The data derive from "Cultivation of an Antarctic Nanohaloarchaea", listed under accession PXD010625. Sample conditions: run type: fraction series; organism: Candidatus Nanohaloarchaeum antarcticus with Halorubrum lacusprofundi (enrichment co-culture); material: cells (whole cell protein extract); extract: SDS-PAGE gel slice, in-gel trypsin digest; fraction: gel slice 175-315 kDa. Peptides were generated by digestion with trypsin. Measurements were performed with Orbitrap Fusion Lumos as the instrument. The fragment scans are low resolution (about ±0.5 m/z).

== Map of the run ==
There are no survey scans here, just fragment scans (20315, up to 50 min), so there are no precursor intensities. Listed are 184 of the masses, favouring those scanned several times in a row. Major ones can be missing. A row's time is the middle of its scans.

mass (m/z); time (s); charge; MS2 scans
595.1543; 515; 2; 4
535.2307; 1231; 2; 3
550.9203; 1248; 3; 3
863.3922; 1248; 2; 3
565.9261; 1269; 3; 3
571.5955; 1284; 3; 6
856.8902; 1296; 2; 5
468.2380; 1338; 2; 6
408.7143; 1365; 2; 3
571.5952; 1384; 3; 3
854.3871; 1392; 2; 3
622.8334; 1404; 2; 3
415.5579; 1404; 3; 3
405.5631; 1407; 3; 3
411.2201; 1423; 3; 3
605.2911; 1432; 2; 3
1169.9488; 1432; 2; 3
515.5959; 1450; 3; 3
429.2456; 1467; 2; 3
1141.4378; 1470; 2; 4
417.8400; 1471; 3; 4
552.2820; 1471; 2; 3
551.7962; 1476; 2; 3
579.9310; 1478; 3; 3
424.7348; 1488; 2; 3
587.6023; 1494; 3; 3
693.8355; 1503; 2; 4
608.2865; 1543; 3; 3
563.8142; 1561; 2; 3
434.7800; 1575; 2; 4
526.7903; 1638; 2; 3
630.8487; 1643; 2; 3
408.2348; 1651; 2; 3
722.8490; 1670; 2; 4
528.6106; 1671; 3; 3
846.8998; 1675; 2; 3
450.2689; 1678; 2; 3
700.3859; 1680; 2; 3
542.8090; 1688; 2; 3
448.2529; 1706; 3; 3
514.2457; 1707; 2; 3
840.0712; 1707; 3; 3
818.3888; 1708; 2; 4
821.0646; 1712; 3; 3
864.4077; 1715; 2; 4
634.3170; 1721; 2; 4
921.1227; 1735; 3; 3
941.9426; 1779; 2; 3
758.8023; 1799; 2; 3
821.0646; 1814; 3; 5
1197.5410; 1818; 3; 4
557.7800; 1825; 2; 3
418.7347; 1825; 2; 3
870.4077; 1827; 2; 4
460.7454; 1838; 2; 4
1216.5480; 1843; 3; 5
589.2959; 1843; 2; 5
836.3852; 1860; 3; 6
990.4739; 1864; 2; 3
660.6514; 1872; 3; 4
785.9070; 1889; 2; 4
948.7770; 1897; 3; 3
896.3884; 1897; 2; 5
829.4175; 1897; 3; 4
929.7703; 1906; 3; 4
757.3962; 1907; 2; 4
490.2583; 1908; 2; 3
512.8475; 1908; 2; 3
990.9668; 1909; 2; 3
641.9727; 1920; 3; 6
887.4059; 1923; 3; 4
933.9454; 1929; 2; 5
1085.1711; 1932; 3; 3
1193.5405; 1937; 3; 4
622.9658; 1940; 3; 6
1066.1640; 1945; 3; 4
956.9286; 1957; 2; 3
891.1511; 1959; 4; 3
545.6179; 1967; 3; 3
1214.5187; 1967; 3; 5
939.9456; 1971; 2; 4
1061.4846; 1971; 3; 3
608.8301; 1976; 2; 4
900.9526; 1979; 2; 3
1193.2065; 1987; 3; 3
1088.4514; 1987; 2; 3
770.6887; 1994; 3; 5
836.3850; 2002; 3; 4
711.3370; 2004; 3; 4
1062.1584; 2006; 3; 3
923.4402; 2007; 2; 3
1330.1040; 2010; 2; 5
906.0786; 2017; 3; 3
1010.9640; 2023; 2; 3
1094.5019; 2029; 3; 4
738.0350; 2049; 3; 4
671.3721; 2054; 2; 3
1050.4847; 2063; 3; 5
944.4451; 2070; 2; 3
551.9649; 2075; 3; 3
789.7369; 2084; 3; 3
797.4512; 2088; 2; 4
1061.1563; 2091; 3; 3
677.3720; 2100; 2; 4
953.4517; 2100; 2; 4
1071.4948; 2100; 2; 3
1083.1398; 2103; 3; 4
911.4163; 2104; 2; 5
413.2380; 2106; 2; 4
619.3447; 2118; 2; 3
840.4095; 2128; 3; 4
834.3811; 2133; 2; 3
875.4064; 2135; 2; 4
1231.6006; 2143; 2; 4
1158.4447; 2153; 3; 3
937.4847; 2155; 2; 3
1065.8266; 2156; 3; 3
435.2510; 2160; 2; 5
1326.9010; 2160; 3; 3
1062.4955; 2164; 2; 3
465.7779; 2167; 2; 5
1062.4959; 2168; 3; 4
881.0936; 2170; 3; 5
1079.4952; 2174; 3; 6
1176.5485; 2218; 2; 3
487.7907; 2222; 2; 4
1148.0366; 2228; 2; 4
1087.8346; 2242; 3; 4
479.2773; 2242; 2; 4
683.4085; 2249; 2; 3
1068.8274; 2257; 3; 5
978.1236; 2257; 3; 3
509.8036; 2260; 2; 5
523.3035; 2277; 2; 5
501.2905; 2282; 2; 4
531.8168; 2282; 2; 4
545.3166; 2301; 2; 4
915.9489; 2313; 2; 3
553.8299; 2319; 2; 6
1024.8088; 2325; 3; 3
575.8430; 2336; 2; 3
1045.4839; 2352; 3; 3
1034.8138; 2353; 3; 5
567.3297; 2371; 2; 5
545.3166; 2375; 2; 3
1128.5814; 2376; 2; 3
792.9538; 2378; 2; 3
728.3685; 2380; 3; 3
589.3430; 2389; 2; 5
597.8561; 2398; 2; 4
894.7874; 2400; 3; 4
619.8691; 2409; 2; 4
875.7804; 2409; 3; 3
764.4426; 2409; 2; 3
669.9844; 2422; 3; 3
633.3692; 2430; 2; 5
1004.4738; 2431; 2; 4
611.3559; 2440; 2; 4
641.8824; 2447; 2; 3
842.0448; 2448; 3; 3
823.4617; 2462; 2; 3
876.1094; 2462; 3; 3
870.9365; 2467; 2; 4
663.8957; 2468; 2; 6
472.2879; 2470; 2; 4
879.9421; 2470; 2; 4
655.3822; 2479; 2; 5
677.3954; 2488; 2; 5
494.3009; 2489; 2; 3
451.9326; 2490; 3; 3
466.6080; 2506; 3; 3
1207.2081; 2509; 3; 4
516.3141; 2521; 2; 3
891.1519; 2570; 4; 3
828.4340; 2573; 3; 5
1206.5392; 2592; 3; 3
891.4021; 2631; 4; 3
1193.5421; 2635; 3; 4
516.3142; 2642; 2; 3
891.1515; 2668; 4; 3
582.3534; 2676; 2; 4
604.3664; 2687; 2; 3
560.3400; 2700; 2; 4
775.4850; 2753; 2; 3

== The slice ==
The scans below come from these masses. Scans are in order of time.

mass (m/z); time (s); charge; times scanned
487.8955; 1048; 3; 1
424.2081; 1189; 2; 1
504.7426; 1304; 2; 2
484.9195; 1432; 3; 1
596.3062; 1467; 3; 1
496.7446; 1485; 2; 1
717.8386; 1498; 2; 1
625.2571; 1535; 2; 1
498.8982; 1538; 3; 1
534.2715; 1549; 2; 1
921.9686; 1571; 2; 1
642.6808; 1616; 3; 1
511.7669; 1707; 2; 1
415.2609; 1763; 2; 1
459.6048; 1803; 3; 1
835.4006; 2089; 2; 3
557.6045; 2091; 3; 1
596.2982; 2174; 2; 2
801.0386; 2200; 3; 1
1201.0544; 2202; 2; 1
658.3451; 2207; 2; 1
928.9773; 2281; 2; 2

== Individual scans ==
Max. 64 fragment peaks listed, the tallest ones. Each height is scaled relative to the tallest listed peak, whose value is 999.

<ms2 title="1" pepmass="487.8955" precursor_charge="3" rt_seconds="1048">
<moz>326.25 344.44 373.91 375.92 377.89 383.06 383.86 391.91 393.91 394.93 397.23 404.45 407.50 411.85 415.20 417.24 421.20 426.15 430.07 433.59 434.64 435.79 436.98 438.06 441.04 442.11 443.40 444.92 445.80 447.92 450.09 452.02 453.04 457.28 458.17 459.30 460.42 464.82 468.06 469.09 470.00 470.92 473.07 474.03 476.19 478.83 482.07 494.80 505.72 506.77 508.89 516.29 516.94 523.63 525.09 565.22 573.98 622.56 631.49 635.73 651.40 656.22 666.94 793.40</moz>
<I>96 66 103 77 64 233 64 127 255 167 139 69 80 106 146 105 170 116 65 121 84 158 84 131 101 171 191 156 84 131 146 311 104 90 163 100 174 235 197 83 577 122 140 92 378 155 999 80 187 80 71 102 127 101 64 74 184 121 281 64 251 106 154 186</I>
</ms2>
Peak labels: 417.24 is y3 +NKR; 651.40 is y5 +YA; 452.02 is y7²⁺ +DH; 516.29 is y8²⁺ +K; 573.98 is y9²⁺ +D; 631.49 is y10²⁺ +D; 666.94 is y11²⁺ +A; 482.07 is precursor-H2O³⁺
Putative IDs:
1. EADDKDHYANKR (99%)

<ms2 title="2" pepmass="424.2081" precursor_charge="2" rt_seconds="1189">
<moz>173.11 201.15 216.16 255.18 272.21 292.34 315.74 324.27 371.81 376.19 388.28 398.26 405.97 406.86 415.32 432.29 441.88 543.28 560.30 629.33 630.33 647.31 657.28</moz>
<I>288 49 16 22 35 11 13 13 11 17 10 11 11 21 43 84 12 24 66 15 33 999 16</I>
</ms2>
Peak labels: 272.21 is y2 +PR; 432.29 is y3 +C(cam); 560.30 is y4 +Q; 647.31 is y5 +S; 201.15 is b2 +SI; 255.18 is y2-NH3; 543.28 is y4-NH3; 630.33 is y5-NH3; 173.11 is a2
Putative IDs:
1. SISQC(cam)PR (99%)

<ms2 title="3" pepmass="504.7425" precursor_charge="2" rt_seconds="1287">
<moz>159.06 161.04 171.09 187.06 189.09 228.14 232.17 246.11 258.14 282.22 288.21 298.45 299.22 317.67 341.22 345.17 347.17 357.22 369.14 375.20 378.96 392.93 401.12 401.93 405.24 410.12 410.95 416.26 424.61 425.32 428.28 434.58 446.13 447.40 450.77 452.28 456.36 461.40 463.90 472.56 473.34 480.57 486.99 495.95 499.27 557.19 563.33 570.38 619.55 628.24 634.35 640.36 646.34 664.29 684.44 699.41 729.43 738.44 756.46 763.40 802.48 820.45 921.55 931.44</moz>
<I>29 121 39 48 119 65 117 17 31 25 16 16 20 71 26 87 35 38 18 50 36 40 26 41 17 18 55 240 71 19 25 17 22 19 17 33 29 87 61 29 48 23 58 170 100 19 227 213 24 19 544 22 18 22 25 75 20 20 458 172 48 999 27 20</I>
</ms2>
Peak labels: 232.17 is y2 +GR; 345.17 is y3 +I; 416.26 is y4 +A; 563.33 is y5 +M(ox); 282.22 is y5²⁺; 634.35 is y6 +A; 317.67 is y6²⁺; 763.40 is y7 +E; 820.45 is y8 +G; 921.55 is y9 +T; 461.40 is y9²⁺; 189.09 is b2 +ST; 246.11 is b3 +G; 375.20 is b4 +E; 446.13 is b5 +A; 664.29 is b7 +M(ox)A; 802.48 is y8-H2O; 171.09 is b2-H2O; 228.14 is b3-H2O; 357.22 is b4-H2O; 428.28 is b5-H2O; 161.04 is a2; 347.17 is a4; 495.95 is precursor-H2O²⁺
Putative IDs:
1. STGEAM(ox)AIGR (98%)

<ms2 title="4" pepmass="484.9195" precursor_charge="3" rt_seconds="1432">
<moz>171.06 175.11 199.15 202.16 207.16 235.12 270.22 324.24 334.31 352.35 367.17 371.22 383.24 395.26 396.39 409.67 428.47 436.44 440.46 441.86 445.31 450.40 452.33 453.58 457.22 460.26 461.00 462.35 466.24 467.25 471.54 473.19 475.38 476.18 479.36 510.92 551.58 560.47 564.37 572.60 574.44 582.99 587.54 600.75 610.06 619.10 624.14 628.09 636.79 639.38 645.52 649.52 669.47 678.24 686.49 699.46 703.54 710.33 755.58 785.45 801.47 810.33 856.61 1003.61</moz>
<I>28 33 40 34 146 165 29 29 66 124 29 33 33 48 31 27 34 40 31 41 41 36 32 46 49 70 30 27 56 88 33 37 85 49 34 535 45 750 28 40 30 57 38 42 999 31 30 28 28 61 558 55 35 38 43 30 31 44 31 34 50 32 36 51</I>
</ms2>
Peak labels: 175.11 is y1 +R; 473.19 is y4 +AAR; 574.44 is y5 +T; 352.35 is y6²⁺ +E; 409.67 is y7²⁺ +D; 460.26 is y8²⁺ +T; 510.92 is y9²⁺ +T; 560.47 is y10²⁺ +V; 610.06 is y11²⁺ +V; 645.52 is y12²⁺ +A; 235.12 is b2 +YA; 334.31 is b3 +V; 207.16 is a2
Putative IDs:
1. YAVVTTDETAARR (99%)

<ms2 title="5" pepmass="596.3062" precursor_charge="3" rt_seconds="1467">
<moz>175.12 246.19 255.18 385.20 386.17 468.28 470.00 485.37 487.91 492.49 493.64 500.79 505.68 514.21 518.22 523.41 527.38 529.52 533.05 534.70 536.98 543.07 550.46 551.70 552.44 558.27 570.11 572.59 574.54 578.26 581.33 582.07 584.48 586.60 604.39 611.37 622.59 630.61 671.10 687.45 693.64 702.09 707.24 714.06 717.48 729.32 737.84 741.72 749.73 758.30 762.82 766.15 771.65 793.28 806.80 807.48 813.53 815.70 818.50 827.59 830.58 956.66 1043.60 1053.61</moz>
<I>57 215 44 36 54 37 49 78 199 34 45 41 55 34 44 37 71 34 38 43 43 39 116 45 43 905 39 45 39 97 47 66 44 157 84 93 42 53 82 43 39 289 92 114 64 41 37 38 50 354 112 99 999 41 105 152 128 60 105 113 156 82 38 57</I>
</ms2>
Peak labels: 175.12 is y1 +R; 246.19 is y2 +A; 604.39 is y6; 717.48 is y7 +I; 818.50 is y8 +T; 487.91 is y9²⁺ +R; 702.09 is y13²⁺; 758.30 is y14²⁺ +L; 558.27 is y15³⁺ +R; 385.20 is b3 +DRL; 611.37 is b5 +PE; 813.53 is b7 +SD; 485.37 is b8²⁺ +R; 707.24 is b13²⁺; 771.65 is b14²⁺ +E; 806.80 is b15²⁺ +A; 827.59 is y15-H2O²⁺; 255.18 is b2-NH3
Putative IDs:
1. DRLPESDRTISAAEAR (99%)

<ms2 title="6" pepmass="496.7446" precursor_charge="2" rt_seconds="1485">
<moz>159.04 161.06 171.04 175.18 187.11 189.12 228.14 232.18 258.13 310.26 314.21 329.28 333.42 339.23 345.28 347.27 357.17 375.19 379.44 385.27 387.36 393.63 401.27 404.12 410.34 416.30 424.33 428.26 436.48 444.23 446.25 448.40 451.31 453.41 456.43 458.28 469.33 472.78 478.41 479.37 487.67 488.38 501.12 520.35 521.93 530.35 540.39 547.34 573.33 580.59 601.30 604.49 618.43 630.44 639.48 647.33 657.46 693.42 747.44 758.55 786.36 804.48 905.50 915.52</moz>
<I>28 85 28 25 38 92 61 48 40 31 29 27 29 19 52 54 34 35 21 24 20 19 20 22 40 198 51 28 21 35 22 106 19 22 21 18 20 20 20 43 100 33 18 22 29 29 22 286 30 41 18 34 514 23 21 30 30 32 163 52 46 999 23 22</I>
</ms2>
Against scan 3, this peptide measures about 16.00 Da lighter. Recurring here: scan 3's b2, b4, b5, y2, y3 and y4. Moved by the same mass: scan 3's y5 to 547.34, y6 to 618.43, y7 to 747.44, y8 to 804.48, y9 to 905.50.
Peak labels: 175.18 is y1 +R; 232.18 is y2 +G; 345.28 is y3 +I; 416.30 is y4 +A; 547.34 is y5 +M; 618.43 is y6 +A; 747.44 is y7 +E; 804.48 is y8 +G; 905.50 is y9 +T; 189.12 is b2 +ST; 375.19 is b4 +GE; 446.25 is b5 +A; 530.35 is y5-NH3; 786.36 is y8-H2O; 171.04 is b2-H2O; 228.14 is b3-H2O; 357.17 is b4-H2O; 428.26 is b5-H2O; 161.06 is a2; 347.27 is a4; 487.67 is precursor-H2O²⁺
Putative IDs:
1. STGEAMAIGR (99%)

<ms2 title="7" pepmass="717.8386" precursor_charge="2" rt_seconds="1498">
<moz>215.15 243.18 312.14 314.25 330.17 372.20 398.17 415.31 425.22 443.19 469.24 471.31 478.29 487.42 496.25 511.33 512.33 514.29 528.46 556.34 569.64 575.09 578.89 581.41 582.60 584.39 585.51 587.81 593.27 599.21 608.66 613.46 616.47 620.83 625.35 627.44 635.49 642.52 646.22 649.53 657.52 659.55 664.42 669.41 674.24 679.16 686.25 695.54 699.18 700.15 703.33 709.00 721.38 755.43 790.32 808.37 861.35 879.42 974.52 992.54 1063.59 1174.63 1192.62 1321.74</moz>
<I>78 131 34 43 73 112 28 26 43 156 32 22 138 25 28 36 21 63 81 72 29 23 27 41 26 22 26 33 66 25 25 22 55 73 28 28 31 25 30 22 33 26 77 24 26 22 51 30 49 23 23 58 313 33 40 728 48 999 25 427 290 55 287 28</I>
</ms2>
Peak labels: 478.29 is y4; 593.27 is y5 +D; 664.42 is y6 +A; 721.38 is y7 +G; 808.37 is y8 +S; 879.42 is y9 +A; 992.54 is y10 +L; 1063.59 is y11 +A; 1192.62 is y12 +E; 1321.74 is y13 +E; 243.18 is b2 +LE; 372.20 is b3 +E; 443.19 is b4 +A; 556.34 is b5 +L; 627.44 is b6 +A; 703.33 is y7-H2O; 790.32 is y8-H2O; 861.35 is y9-H2O; 974.52 is y10-H2O; 1174.63 is y12-H2O; 425.22 is b4-H2O; 215.15 is a2; 415.31 is a4; 528.46 is a5; 709.00 is precursor-H2O²⁺
Putative IDs:
1. LEEALASGADSSER (99%)

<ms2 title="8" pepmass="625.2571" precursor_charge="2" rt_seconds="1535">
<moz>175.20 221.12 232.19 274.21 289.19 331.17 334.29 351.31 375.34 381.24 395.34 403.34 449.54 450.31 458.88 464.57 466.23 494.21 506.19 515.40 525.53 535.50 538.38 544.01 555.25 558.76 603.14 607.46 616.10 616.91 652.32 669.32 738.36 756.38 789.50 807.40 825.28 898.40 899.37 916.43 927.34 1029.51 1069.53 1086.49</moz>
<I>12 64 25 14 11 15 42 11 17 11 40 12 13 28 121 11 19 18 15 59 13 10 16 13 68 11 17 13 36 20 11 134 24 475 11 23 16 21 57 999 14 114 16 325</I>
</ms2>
Peak labels: 175.20 is y1 +R; 232.19 is y2 +G; 395.34 is y3 +Y; 555.25 is y4 +C(cam); 669.32 is y5 +N; 756.38 is y6 +S; 916.43 is y7 +C(cam); 458.88 is y7²⁺; 1029.51 is y8 +I; 515.40 is y8²⁺; 1086.49 is y9 +G; 221.12 is b2 +YG; 334.29 is b3 +I; 738.36 is y6-H2O; 898.40 is y7-H2O; 899.37 is y7-NH3
Putative IDs:
1. YGIC(cam)SNC(cam)YGR (99%)

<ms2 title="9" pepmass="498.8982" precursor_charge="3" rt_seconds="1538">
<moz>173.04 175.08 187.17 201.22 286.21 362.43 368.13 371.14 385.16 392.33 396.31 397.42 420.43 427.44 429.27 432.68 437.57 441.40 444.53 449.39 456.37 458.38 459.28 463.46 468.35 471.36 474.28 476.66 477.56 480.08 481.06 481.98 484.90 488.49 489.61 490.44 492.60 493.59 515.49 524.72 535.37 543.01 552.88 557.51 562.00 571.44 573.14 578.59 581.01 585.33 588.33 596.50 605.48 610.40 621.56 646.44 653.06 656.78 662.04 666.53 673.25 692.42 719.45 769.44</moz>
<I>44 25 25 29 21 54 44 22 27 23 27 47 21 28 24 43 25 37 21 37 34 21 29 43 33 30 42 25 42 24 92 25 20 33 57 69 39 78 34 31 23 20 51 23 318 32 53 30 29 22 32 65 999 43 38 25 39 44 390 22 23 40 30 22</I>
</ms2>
Peak labels: 175.08 is y1 +R; 459.28 is y3 +QR; 588.33 is y4 +E; 562.00 is y8²⁺; 605.48 is y9²⁺ +S; 662.04 is y10²⁺ +L; 173.04 is b2 +GD; 286.21 is b3 +L
Putative IDs:
1. GDLSEEEFEQRR (98%)

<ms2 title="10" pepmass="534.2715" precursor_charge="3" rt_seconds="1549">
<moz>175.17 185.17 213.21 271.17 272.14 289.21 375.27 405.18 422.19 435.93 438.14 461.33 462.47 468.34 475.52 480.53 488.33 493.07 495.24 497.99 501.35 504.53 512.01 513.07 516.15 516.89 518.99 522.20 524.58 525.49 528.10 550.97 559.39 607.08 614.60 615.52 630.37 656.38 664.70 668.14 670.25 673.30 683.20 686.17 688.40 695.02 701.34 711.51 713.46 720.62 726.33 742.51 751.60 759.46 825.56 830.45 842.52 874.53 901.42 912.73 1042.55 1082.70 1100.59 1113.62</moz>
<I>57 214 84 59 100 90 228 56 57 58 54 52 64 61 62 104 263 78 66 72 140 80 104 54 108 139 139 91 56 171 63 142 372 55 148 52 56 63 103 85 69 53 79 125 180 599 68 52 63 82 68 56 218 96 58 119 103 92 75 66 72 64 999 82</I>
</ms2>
Peak labels: 175.17 is y1 +R; 375.27 is y3 +AE; 488.33 is y4 +I; 559.39 is y5 +A; 688.40 is y6 +E; 759.46 is y7 +A; 874.53 is y8 +D; 1100.59 is y10 +PE; 550.97 is y10²⁺; 695.02 is y12²⁺ +C(cam)K; 751.60 is y13²⁺ +I; 213.21 is b2 +VI; 501.35 is b4 +C(cam)K; 842.52 is b7 +PED; 1042.55 is b9 +AE; 522.20 is b9²⁺; 1113.62 is b10 +A; 185.17 is a2
Putative IDs:
1. VIC(cam)KPEDAEAIAER (99%)

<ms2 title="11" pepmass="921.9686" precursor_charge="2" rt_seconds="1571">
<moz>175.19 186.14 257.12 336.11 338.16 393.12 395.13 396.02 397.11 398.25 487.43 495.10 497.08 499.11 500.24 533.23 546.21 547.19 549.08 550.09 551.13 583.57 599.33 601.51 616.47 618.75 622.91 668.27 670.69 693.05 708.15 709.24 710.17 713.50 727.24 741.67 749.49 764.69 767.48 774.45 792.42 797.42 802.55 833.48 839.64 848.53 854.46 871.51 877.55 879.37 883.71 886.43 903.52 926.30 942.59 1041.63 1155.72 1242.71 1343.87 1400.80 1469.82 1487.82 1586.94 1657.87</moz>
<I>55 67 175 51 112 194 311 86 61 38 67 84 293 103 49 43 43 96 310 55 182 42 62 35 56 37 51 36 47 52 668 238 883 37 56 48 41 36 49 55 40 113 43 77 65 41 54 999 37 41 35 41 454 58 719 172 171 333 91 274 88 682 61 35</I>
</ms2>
Peak labels: 175.19 is y1 +R; 487.43 is y4 +VNV; 616.47 is y5 +E; 774.45 is y7 +GT; 871.51 is y8 +P; 942.59 is y9 +A; 1041.63 is y10 +V; 1155.72 is y11 +N; 1242.71 is y12 +S; 1343.87 is y13 +T; 1400.80 is y14 +G; 1487.82 is y15 +S; 1586.94 is y16 +V; 1657.87 is y17 +A; 186.14 is b2 +GQ; 257.12 is b3 +A; 601.51 is b7; 802.55 is b9 +SN; 599.33 is y5-NH3; 854.46 is y8-NH3; 1469.82 is y15-H2O; 338.16 is b4-H2O
Putative IDs:
1. GQAVSGTSNVAPGTEVNVR (99%)

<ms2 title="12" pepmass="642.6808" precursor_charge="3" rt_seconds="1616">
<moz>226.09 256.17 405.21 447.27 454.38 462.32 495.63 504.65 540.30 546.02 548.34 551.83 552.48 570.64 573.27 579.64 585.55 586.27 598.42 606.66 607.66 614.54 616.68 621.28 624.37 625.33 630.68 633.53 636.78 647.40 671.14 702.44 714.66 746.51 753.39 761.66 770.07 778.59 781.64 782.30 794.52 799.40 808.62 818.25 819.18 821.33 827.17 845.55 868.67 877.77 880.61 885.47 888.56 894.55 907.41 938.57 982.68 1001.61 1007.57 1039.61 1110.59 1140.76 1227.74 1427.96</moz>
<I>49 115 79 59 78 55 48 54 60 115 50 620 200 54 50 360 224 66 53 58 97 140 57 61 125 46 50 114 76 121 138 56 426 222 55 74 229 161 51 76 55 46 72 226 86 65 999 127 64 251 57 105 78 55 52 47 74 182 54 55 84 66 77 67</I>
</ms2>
Peak labels: 447.27 is y5; 548.34 is y6 +T; 647.40 is y7 +V; 746.51 is y8 +V; 845.55 is y9 +V; 982.68 is y10 +H; 1140.76 is y12 +GT; 1227.74 is y13 +S; 614.54 is y13²⁺; 671.14 is y14²⁺ +L; 1427.96 is y15 +S; 714.66 is y15²⁺; 778.59 is y16²⁺ +Q; 827.17 is y17²⁺ +P; 551.83 is y17³⁺; 877.77 is y18²⁺ +T; 585.55 is y18³⁺; 586.27 is b6; 818.25 is y17-H2O²⁺; 579.64 is y18-H2O³⁺; 256.17 is b3-H2O
Putative IDs:
1. ATTPQSLSGTHVVVTAGATK (99%)

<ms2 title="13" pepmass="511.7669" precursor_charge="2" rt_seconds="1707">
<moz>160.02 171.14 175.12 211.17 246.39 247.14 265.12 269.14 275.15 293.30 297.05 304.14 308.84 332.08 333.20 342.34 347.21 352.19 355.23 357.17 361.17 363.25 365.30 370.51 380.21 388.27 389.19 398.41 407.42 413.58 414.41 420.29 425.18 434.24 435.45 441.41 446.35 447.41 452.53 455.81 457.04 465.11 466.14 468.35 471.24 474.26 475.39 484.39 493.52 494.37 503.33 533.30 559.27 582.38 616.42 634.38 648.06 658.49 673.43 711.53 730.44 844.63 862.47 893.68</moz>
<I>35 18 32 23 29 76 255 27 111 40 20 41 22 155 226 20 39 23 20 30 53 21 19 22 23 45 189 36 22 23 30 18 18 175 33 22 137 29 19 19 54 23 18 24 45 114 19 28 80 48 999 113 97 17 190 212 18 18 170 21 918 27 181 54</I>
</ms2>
Peak labels: 175.12 is y1 +R; 333.20 is y3 +SA; 446.35 is y4 +L; 503.33 is y5 +G; 616.42 is y6 +L; 308.84 is y6²⁺; 673.43 is y7 +G; 730.44 is y8 +G; 275.15 is b2-H2O; 332.08 is b3-H2O; 389.19 is b4-H2O; 559.27 is b6-H2O; 265.12 is a2
Putative IDs:
1. EYGGLGLSAR (99%)

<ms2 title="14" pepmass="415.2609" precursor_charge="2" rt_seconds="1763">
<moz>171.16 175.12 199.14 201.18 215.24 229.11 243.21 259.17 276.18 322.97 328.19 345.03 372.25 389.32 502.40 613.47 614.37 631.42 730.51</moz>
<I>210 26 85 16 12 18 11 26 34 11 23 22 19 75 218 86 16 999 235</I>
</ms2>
Peak labels: 175.12 is y1 +R; 276.18 is y2 +T; 389.32 is y3 +L; 502.40 is y4 +L; 631.42 is y5 +E; 730.51 is y6 +V; 199.14 is b2 +VV; 328.19 is b3 +E; 259.17 is y2-NH3; 372.25 is y3-NH3; 613.47 is y5-H2O; 171.16 is a2
Putative IDs:
1. VVELLTR (99%)

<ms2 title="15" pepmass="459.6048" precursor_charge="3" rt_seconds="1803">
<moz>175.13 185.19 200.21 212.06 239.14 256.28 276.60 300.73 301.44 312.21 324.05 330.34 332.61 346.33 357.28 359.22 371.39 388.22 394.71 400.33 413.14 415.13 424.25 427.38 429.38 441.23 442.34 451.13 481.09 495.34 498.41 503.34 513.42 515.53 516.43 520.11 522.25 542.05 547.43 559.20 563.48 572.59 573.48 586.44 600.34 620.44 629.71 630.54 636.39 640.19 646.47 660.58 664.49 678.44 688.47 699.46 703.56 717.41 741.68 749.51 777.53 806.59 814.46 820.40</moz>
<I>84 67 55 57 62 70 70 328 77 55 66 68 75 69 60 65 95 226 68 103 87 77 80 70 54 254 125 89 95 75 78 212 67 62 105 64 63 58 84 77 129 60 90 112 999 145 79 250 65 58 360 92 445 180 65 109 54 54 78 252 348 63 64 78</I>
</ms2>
Peak labels: 175.13 is y1 +R; 388.22 is y4 +AAA; 503.34 is y5 +D; 600.34 is y6 +P; 300.73 is y6²⁺; 357.28 is y7²⁺ +L; 814.46 is y8 +T; 256.28 is b2 +VR; 563.48 is b5 +PPL; 664.49 is b6 +T; 777.53 is b7 +L; 495.34 is b9²⁺ +PD; 630.54 is y12-H2O²⁺; 646.47 is b6-H2O
Putative IDs:
1. VRPPLTLPDAAAR (99%)

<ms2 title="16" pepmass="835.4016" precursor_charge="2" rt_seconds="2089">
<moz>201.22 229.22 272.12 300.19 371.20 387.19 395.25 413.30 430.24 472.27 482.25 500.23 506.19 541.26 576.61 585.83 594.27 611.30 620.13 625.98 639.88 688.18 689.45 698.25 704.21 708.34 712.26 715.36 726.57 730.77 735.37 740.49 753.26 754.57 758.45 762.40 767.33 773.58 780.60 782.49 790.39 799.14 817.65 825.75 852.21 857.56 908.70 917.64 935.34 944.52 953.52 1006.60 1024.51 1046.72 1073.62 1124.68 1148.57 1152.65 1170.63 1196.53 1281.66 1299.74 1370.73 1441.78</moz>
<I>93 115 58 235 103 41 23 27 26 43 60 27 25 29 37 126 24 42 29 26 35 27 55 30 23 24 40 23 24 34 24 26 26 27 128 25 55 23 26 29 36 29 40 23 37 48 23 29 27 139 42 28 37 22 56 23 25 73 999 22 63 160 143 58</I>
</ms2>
Peak labels: 611.30 is y5; 758.45 is y6 +F; 857.56 is y7 +V; 944.52 is y8 +S; 1073.62 is y9 +E; 1170.63 is y10 +P; 585.83 is y10²⁺; 1299.74 is y11 +E; 1370.73 is y12 +A; 1441.78 is y13 +A; 229.22 is b2 +DI; 300.19 is b3 +A; 371.20 is b4 +A; 500.23 is b5 +E; 594.27 is y5-NH3; 740.49 is y6-H2O; 1152.65 is y10-H2O; 1281.66 is y11-H2O; 708.34 is b7-H2O; 472.27 is a5; 201.22 is a2 or y2-NH3
Putative IDs:
1. DIAAEPESVFEYTAK (99%)

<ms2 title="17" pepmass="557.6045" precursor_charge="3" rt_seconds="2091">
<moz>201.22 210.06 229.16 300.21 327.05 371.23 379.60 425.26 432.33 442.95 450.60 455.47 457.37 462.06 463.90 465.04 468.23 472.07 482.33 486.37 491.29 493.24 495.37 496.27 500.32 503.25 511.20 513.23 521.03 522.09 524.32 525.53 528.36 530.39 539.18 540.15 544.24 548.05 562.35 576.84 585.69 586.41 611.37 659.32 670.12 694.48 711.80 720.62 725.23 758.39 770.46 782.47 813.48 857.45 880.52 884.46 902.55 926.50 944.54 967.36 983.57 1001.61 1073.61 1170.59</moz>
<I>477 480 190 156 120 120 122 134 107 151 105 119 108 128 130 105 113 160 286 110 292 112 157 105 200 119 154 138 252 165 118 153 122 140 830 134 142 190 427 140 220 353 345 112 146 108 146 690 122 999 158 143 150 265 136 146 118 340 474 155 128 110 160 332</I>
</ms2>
Peak labels: 482.33 is y4; 611.37 is y5 +E; 758.39 is y6 +F; 857.45 is y7 +V; 944.54 is y8 +S; 1073.61 is y9 +E; 1170.59 is y10 +P; 229.16 is b2 +DI; 300.21 is b3 +A; 371.23 is b4 +A; 500.32 is b5 +E; 813.48 is b8 +PES; 530.39 is b10²⁺ +VF; 201.22 is a2
Putative IDs:
1. DIAAEPESVFEYTAK as its M+1 isotope (99%)

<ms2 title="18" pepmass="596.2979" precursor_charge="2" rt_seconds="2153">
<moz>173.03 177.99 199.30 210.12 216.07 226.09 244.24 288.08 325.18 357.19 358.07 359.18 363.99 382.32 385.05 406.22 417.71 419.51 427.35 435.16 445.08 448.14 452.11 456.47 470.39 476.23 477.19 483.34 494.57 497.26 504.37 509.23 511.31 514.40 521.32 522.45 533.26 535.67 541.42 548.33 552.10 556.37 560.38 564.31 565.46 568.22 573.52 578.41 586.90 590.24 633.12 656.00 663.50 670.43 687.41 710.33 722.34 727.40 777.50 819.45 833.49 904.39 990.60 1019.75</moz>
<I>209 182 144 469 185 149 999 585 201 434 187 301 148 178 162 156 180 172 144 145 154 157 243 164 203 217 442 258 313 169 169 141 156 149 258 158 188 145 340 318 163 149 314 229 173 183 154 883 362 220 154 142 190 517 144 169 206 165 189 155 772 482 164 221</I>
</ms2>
Peak labels: 244.24 is y2 +PK; 357.19 is y3 +I; 470.39 is y4 +L; 541.42 is y5 +A; 670.43 is y6 +E; 833.49 is y7 +Y; 904.39 is y8 +A; 173.03 is b2 +DG; 288.08 is b3 +D; 359.18 is b4 +A; 722.34 is b7 +YEA
Putative IDs:
1. DGDAYEALIPK (99%)

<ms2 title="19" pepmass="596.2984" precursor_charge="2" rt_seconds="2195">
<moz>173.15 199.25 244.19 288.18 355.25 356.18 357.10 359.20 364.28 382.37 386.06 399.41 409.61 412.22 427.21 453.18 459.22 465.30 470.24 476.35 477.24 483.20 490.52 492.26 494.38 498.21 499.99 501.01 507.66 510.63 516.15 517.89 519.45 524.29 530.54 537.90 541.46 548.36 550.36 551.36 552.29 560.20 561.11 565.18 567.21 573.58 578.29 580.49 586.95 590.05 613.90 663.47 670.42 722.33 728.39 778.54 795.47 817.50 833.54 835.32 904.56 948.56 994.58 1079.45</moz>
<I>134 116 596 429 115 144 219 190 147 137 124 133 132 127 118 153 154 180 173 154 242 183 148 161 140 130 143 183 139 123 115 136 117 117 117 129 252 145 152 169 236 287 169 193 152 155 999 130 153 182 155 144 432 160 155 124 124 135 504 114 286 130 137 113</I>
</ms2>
Same precursor as scan 18. The peaks in common include that scan's b4, b7, y2, y4, y5, y6, y7 and y8.
Peak labels: 244.19 is y2 +PK; 470.24 is y4 +LI; 541.46 is y5 +A; 670.42 is y6 +E; 833.54 is y7 +Y; 904.56 is y8 +A; 173.15 is b2 +DG; 288.18 is b3 +D; 359.20 is b4 +A; 722.33 is b7 +YEA; 835.32 is b8 +L; 948.56 is b9 +I
Putative IDs:
1. DGDAYEALIPK (99%)

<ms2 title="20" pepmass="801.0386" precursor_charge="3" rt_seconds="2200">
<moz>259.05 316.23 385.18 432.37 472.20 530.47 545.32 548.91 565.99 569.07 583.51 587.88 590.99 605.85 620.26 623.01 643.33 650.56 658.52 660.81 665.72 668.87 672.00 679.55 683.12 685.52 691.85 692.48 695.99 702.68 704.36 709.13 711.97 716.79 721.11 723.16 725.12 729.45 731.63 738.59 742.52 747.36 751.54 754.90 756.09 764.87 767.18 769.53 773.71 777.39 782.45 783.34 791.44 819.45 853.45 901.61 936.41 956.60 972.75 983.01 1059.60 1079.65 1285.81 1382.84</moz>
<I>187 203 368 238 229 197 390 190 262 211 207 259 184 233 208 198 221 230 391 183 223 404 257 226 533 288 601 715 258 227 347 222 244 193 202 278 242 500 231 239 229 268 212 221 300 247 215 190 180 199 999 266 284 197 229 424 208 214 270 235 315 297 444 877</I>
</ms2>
Peak labels: 432.37 is y4; 545.32 is y5 +I; 658.52 is y6 +L; 729.45 is y7 +A; 901.61 is y9 +TA; 972.75 is y10 +A; 1059.60 is y11 +S; 530.47 is y11²⁺; 1285.81 is y13 +PE; 643.33 is y13²⁺; 1382.84 is y14 +P; 691.85 is y14²⁺; 956.60 is y19²⁺; 316.23 is b3 +(ac)-SDA; 672.00 is b13²⁺; 683.12 is y14-H2O²⁺; 385.18 is b4-H2O; 472.20 is b5-H2O
Putative IDs:
1. (ac)-SDASSPSTDEPPESATAALIDAAR (99%)

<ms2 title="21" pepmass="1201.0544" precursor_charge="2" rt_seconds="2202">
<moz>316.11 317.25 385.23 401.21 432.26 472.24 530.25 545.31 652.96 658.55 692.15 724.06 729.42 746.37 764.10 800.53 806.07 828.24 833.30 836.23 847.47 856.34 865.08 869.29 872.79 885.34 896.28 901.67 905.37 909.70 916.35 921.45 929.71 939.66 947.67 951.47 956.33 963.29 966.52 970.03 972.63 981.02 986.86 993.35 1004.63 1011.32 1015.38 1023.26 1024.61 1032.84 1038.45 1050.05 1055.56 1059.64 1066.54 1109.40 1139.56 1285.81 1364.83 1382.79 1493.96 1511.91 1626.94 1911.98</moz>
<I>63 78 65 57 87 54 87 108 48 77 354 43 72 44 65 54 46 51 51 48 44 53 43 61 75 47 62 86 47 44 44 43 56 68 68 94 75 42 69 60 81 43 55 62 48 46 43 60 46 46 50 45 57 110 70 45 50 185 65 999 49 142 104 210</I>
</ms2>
Same neutral mass as scan 20, at another charge and at about the same time. The peaks in common include that scan's y6, y7, y9, y10, y11, y13, y14 and y14²⁺.
Peak labels: 317.25 is y3 +AAR; 432.26 is y4 +D; 545.31 is y5 +I; 658.55 is y6 +L; 729.42 is y7 +A; 800.53 is y8 +A; 901.67 is y9 +T; 972.63 is y10 +A; 1059.64 is y11 +S; 1285.81 is y13 +PE; 1382.79 is y14 +P; 692.15 is y14²⁺; 1511.91 is y15 +E; 1626.94 is y16 +D; 1911.98 is y19 +PST; 316.11 is b3 +(ac)-SDA; 1364.83 is y14-H2O; 1493.96 is y15-H2O; 385.23 is b4-H2O; 472.24 is b5-H2O
Putative IDs:
1. (ac)-SDASSPSTDEPPESATAALIDAAR (99%)

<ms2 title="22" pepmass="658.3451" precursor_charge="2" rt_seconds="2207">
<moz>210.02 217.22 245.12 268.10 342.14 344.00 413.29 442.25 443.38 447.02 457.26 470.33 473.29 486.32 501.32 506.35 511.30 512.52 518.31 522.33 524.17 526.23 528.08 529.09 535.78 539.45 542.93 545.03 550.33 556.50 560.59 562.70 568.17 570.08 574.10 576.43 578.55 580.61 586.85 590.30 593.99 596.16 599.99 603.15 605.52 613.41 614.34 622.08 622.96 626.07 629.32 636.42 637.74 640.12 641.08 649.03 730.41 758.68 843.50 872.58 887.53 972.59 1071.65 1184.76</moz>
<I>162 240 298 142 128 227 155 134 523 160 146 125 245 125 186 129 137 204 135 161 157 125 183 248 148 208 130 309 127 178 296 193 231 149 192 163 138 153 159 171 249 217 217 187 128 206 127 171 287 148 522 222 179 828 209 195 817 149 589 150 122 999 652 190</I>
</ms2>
Peak labels: 443.38 is y4; 629.32 is y5 +W; 730.41 is y6 +T; 843.50 is y7 +L; 972.59 is y8 +E; 1071.65 is y9 +V; 1184.76 is y10 +L; 245.12 is b2 +ML; 473.29 is b4 +VE; 217.22 is a2
Putative IDs:
1. MLVELTWPNGR (98%)

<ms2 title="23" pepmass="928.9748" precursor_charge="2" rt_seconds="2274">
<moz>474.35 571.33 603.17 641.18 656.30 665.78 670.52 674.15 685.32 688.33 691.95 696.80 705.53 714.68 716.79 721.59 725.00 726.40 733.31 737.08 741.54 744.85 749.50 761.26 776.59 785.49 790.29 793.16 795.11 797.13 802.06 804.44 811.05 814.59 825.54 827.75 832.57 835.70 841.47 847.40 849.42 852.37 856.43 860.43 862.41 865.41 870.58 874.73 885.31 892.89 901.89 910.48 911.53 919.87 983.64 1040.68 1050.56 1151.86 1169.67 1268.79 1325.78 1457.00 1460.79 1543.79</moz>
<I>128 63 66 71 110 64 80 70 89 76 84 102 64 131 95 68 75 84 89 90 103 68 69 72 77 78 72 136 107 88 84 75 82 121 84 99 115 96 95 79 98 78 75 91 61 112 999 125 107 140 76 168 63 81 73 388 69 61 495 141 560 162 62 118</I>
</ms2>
Peak labels: 474.35 is y4; 870.58 is y8; 983.64 is y9 +I; 1040.68 is y10 +G; 1169.67 is y11 +E; 1268.79 is y12 +V; 1325.78 is y13 +G; 1543.79 is y15 +SM; 688.33 is b7; 571.33 is b6-H2O; 670.52 is b7-H2O; 856.43 is b9-H2O; 919.87 is precursor-H2O²⁺
Putative IDs:
1. ELASMGVEGIPGLEGIER (99%)

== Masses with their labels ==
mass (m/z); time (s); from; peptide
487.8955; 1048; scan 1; EADDKDHYANKR
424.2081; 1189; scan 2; SISQC(cam)PR
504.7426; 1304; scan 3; STGEAM(ox)AIGR
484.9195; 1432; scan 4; YAVVTTDETAARR
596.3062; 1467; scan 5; DRLPESDRTISAAEAR
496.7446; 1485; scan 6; STGEAMAIGR
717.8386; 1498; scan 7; LEEALASGADSSER
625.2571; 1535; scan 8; YGIC(cam)SNC(cam)YGR
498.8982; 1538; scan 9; GDLSEEEFEQRR
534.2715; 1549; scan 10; VIC(cam)KPEDAEAIAER
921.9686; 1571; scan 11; GQAVSGTSNVAPGTEVNVR
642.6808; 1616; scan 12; ATTPQSLSGTHVVVTAGATK
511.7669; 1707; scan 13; EYGGLGLSAR
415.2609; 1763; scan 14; VVELLTR
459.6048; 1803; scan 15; VRPPLTLPDAAAR
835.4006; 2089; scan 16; DIAAEPESVFEYTAK
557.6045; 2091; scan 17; DIAAEPESVFEYTAK as its M+1 isotope
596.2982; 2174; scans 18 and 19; DGDAYEALIPK
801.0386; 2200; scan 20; (ac)-SDASSPSTDEPPESATAALIDAAR
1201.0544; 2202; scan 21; (ac)-SDASSPSTDEPPESATAALIDAAR
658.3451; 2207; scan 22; MLVELTWPNGR
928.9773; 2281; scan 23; ELASMGVEGIPGLEGIER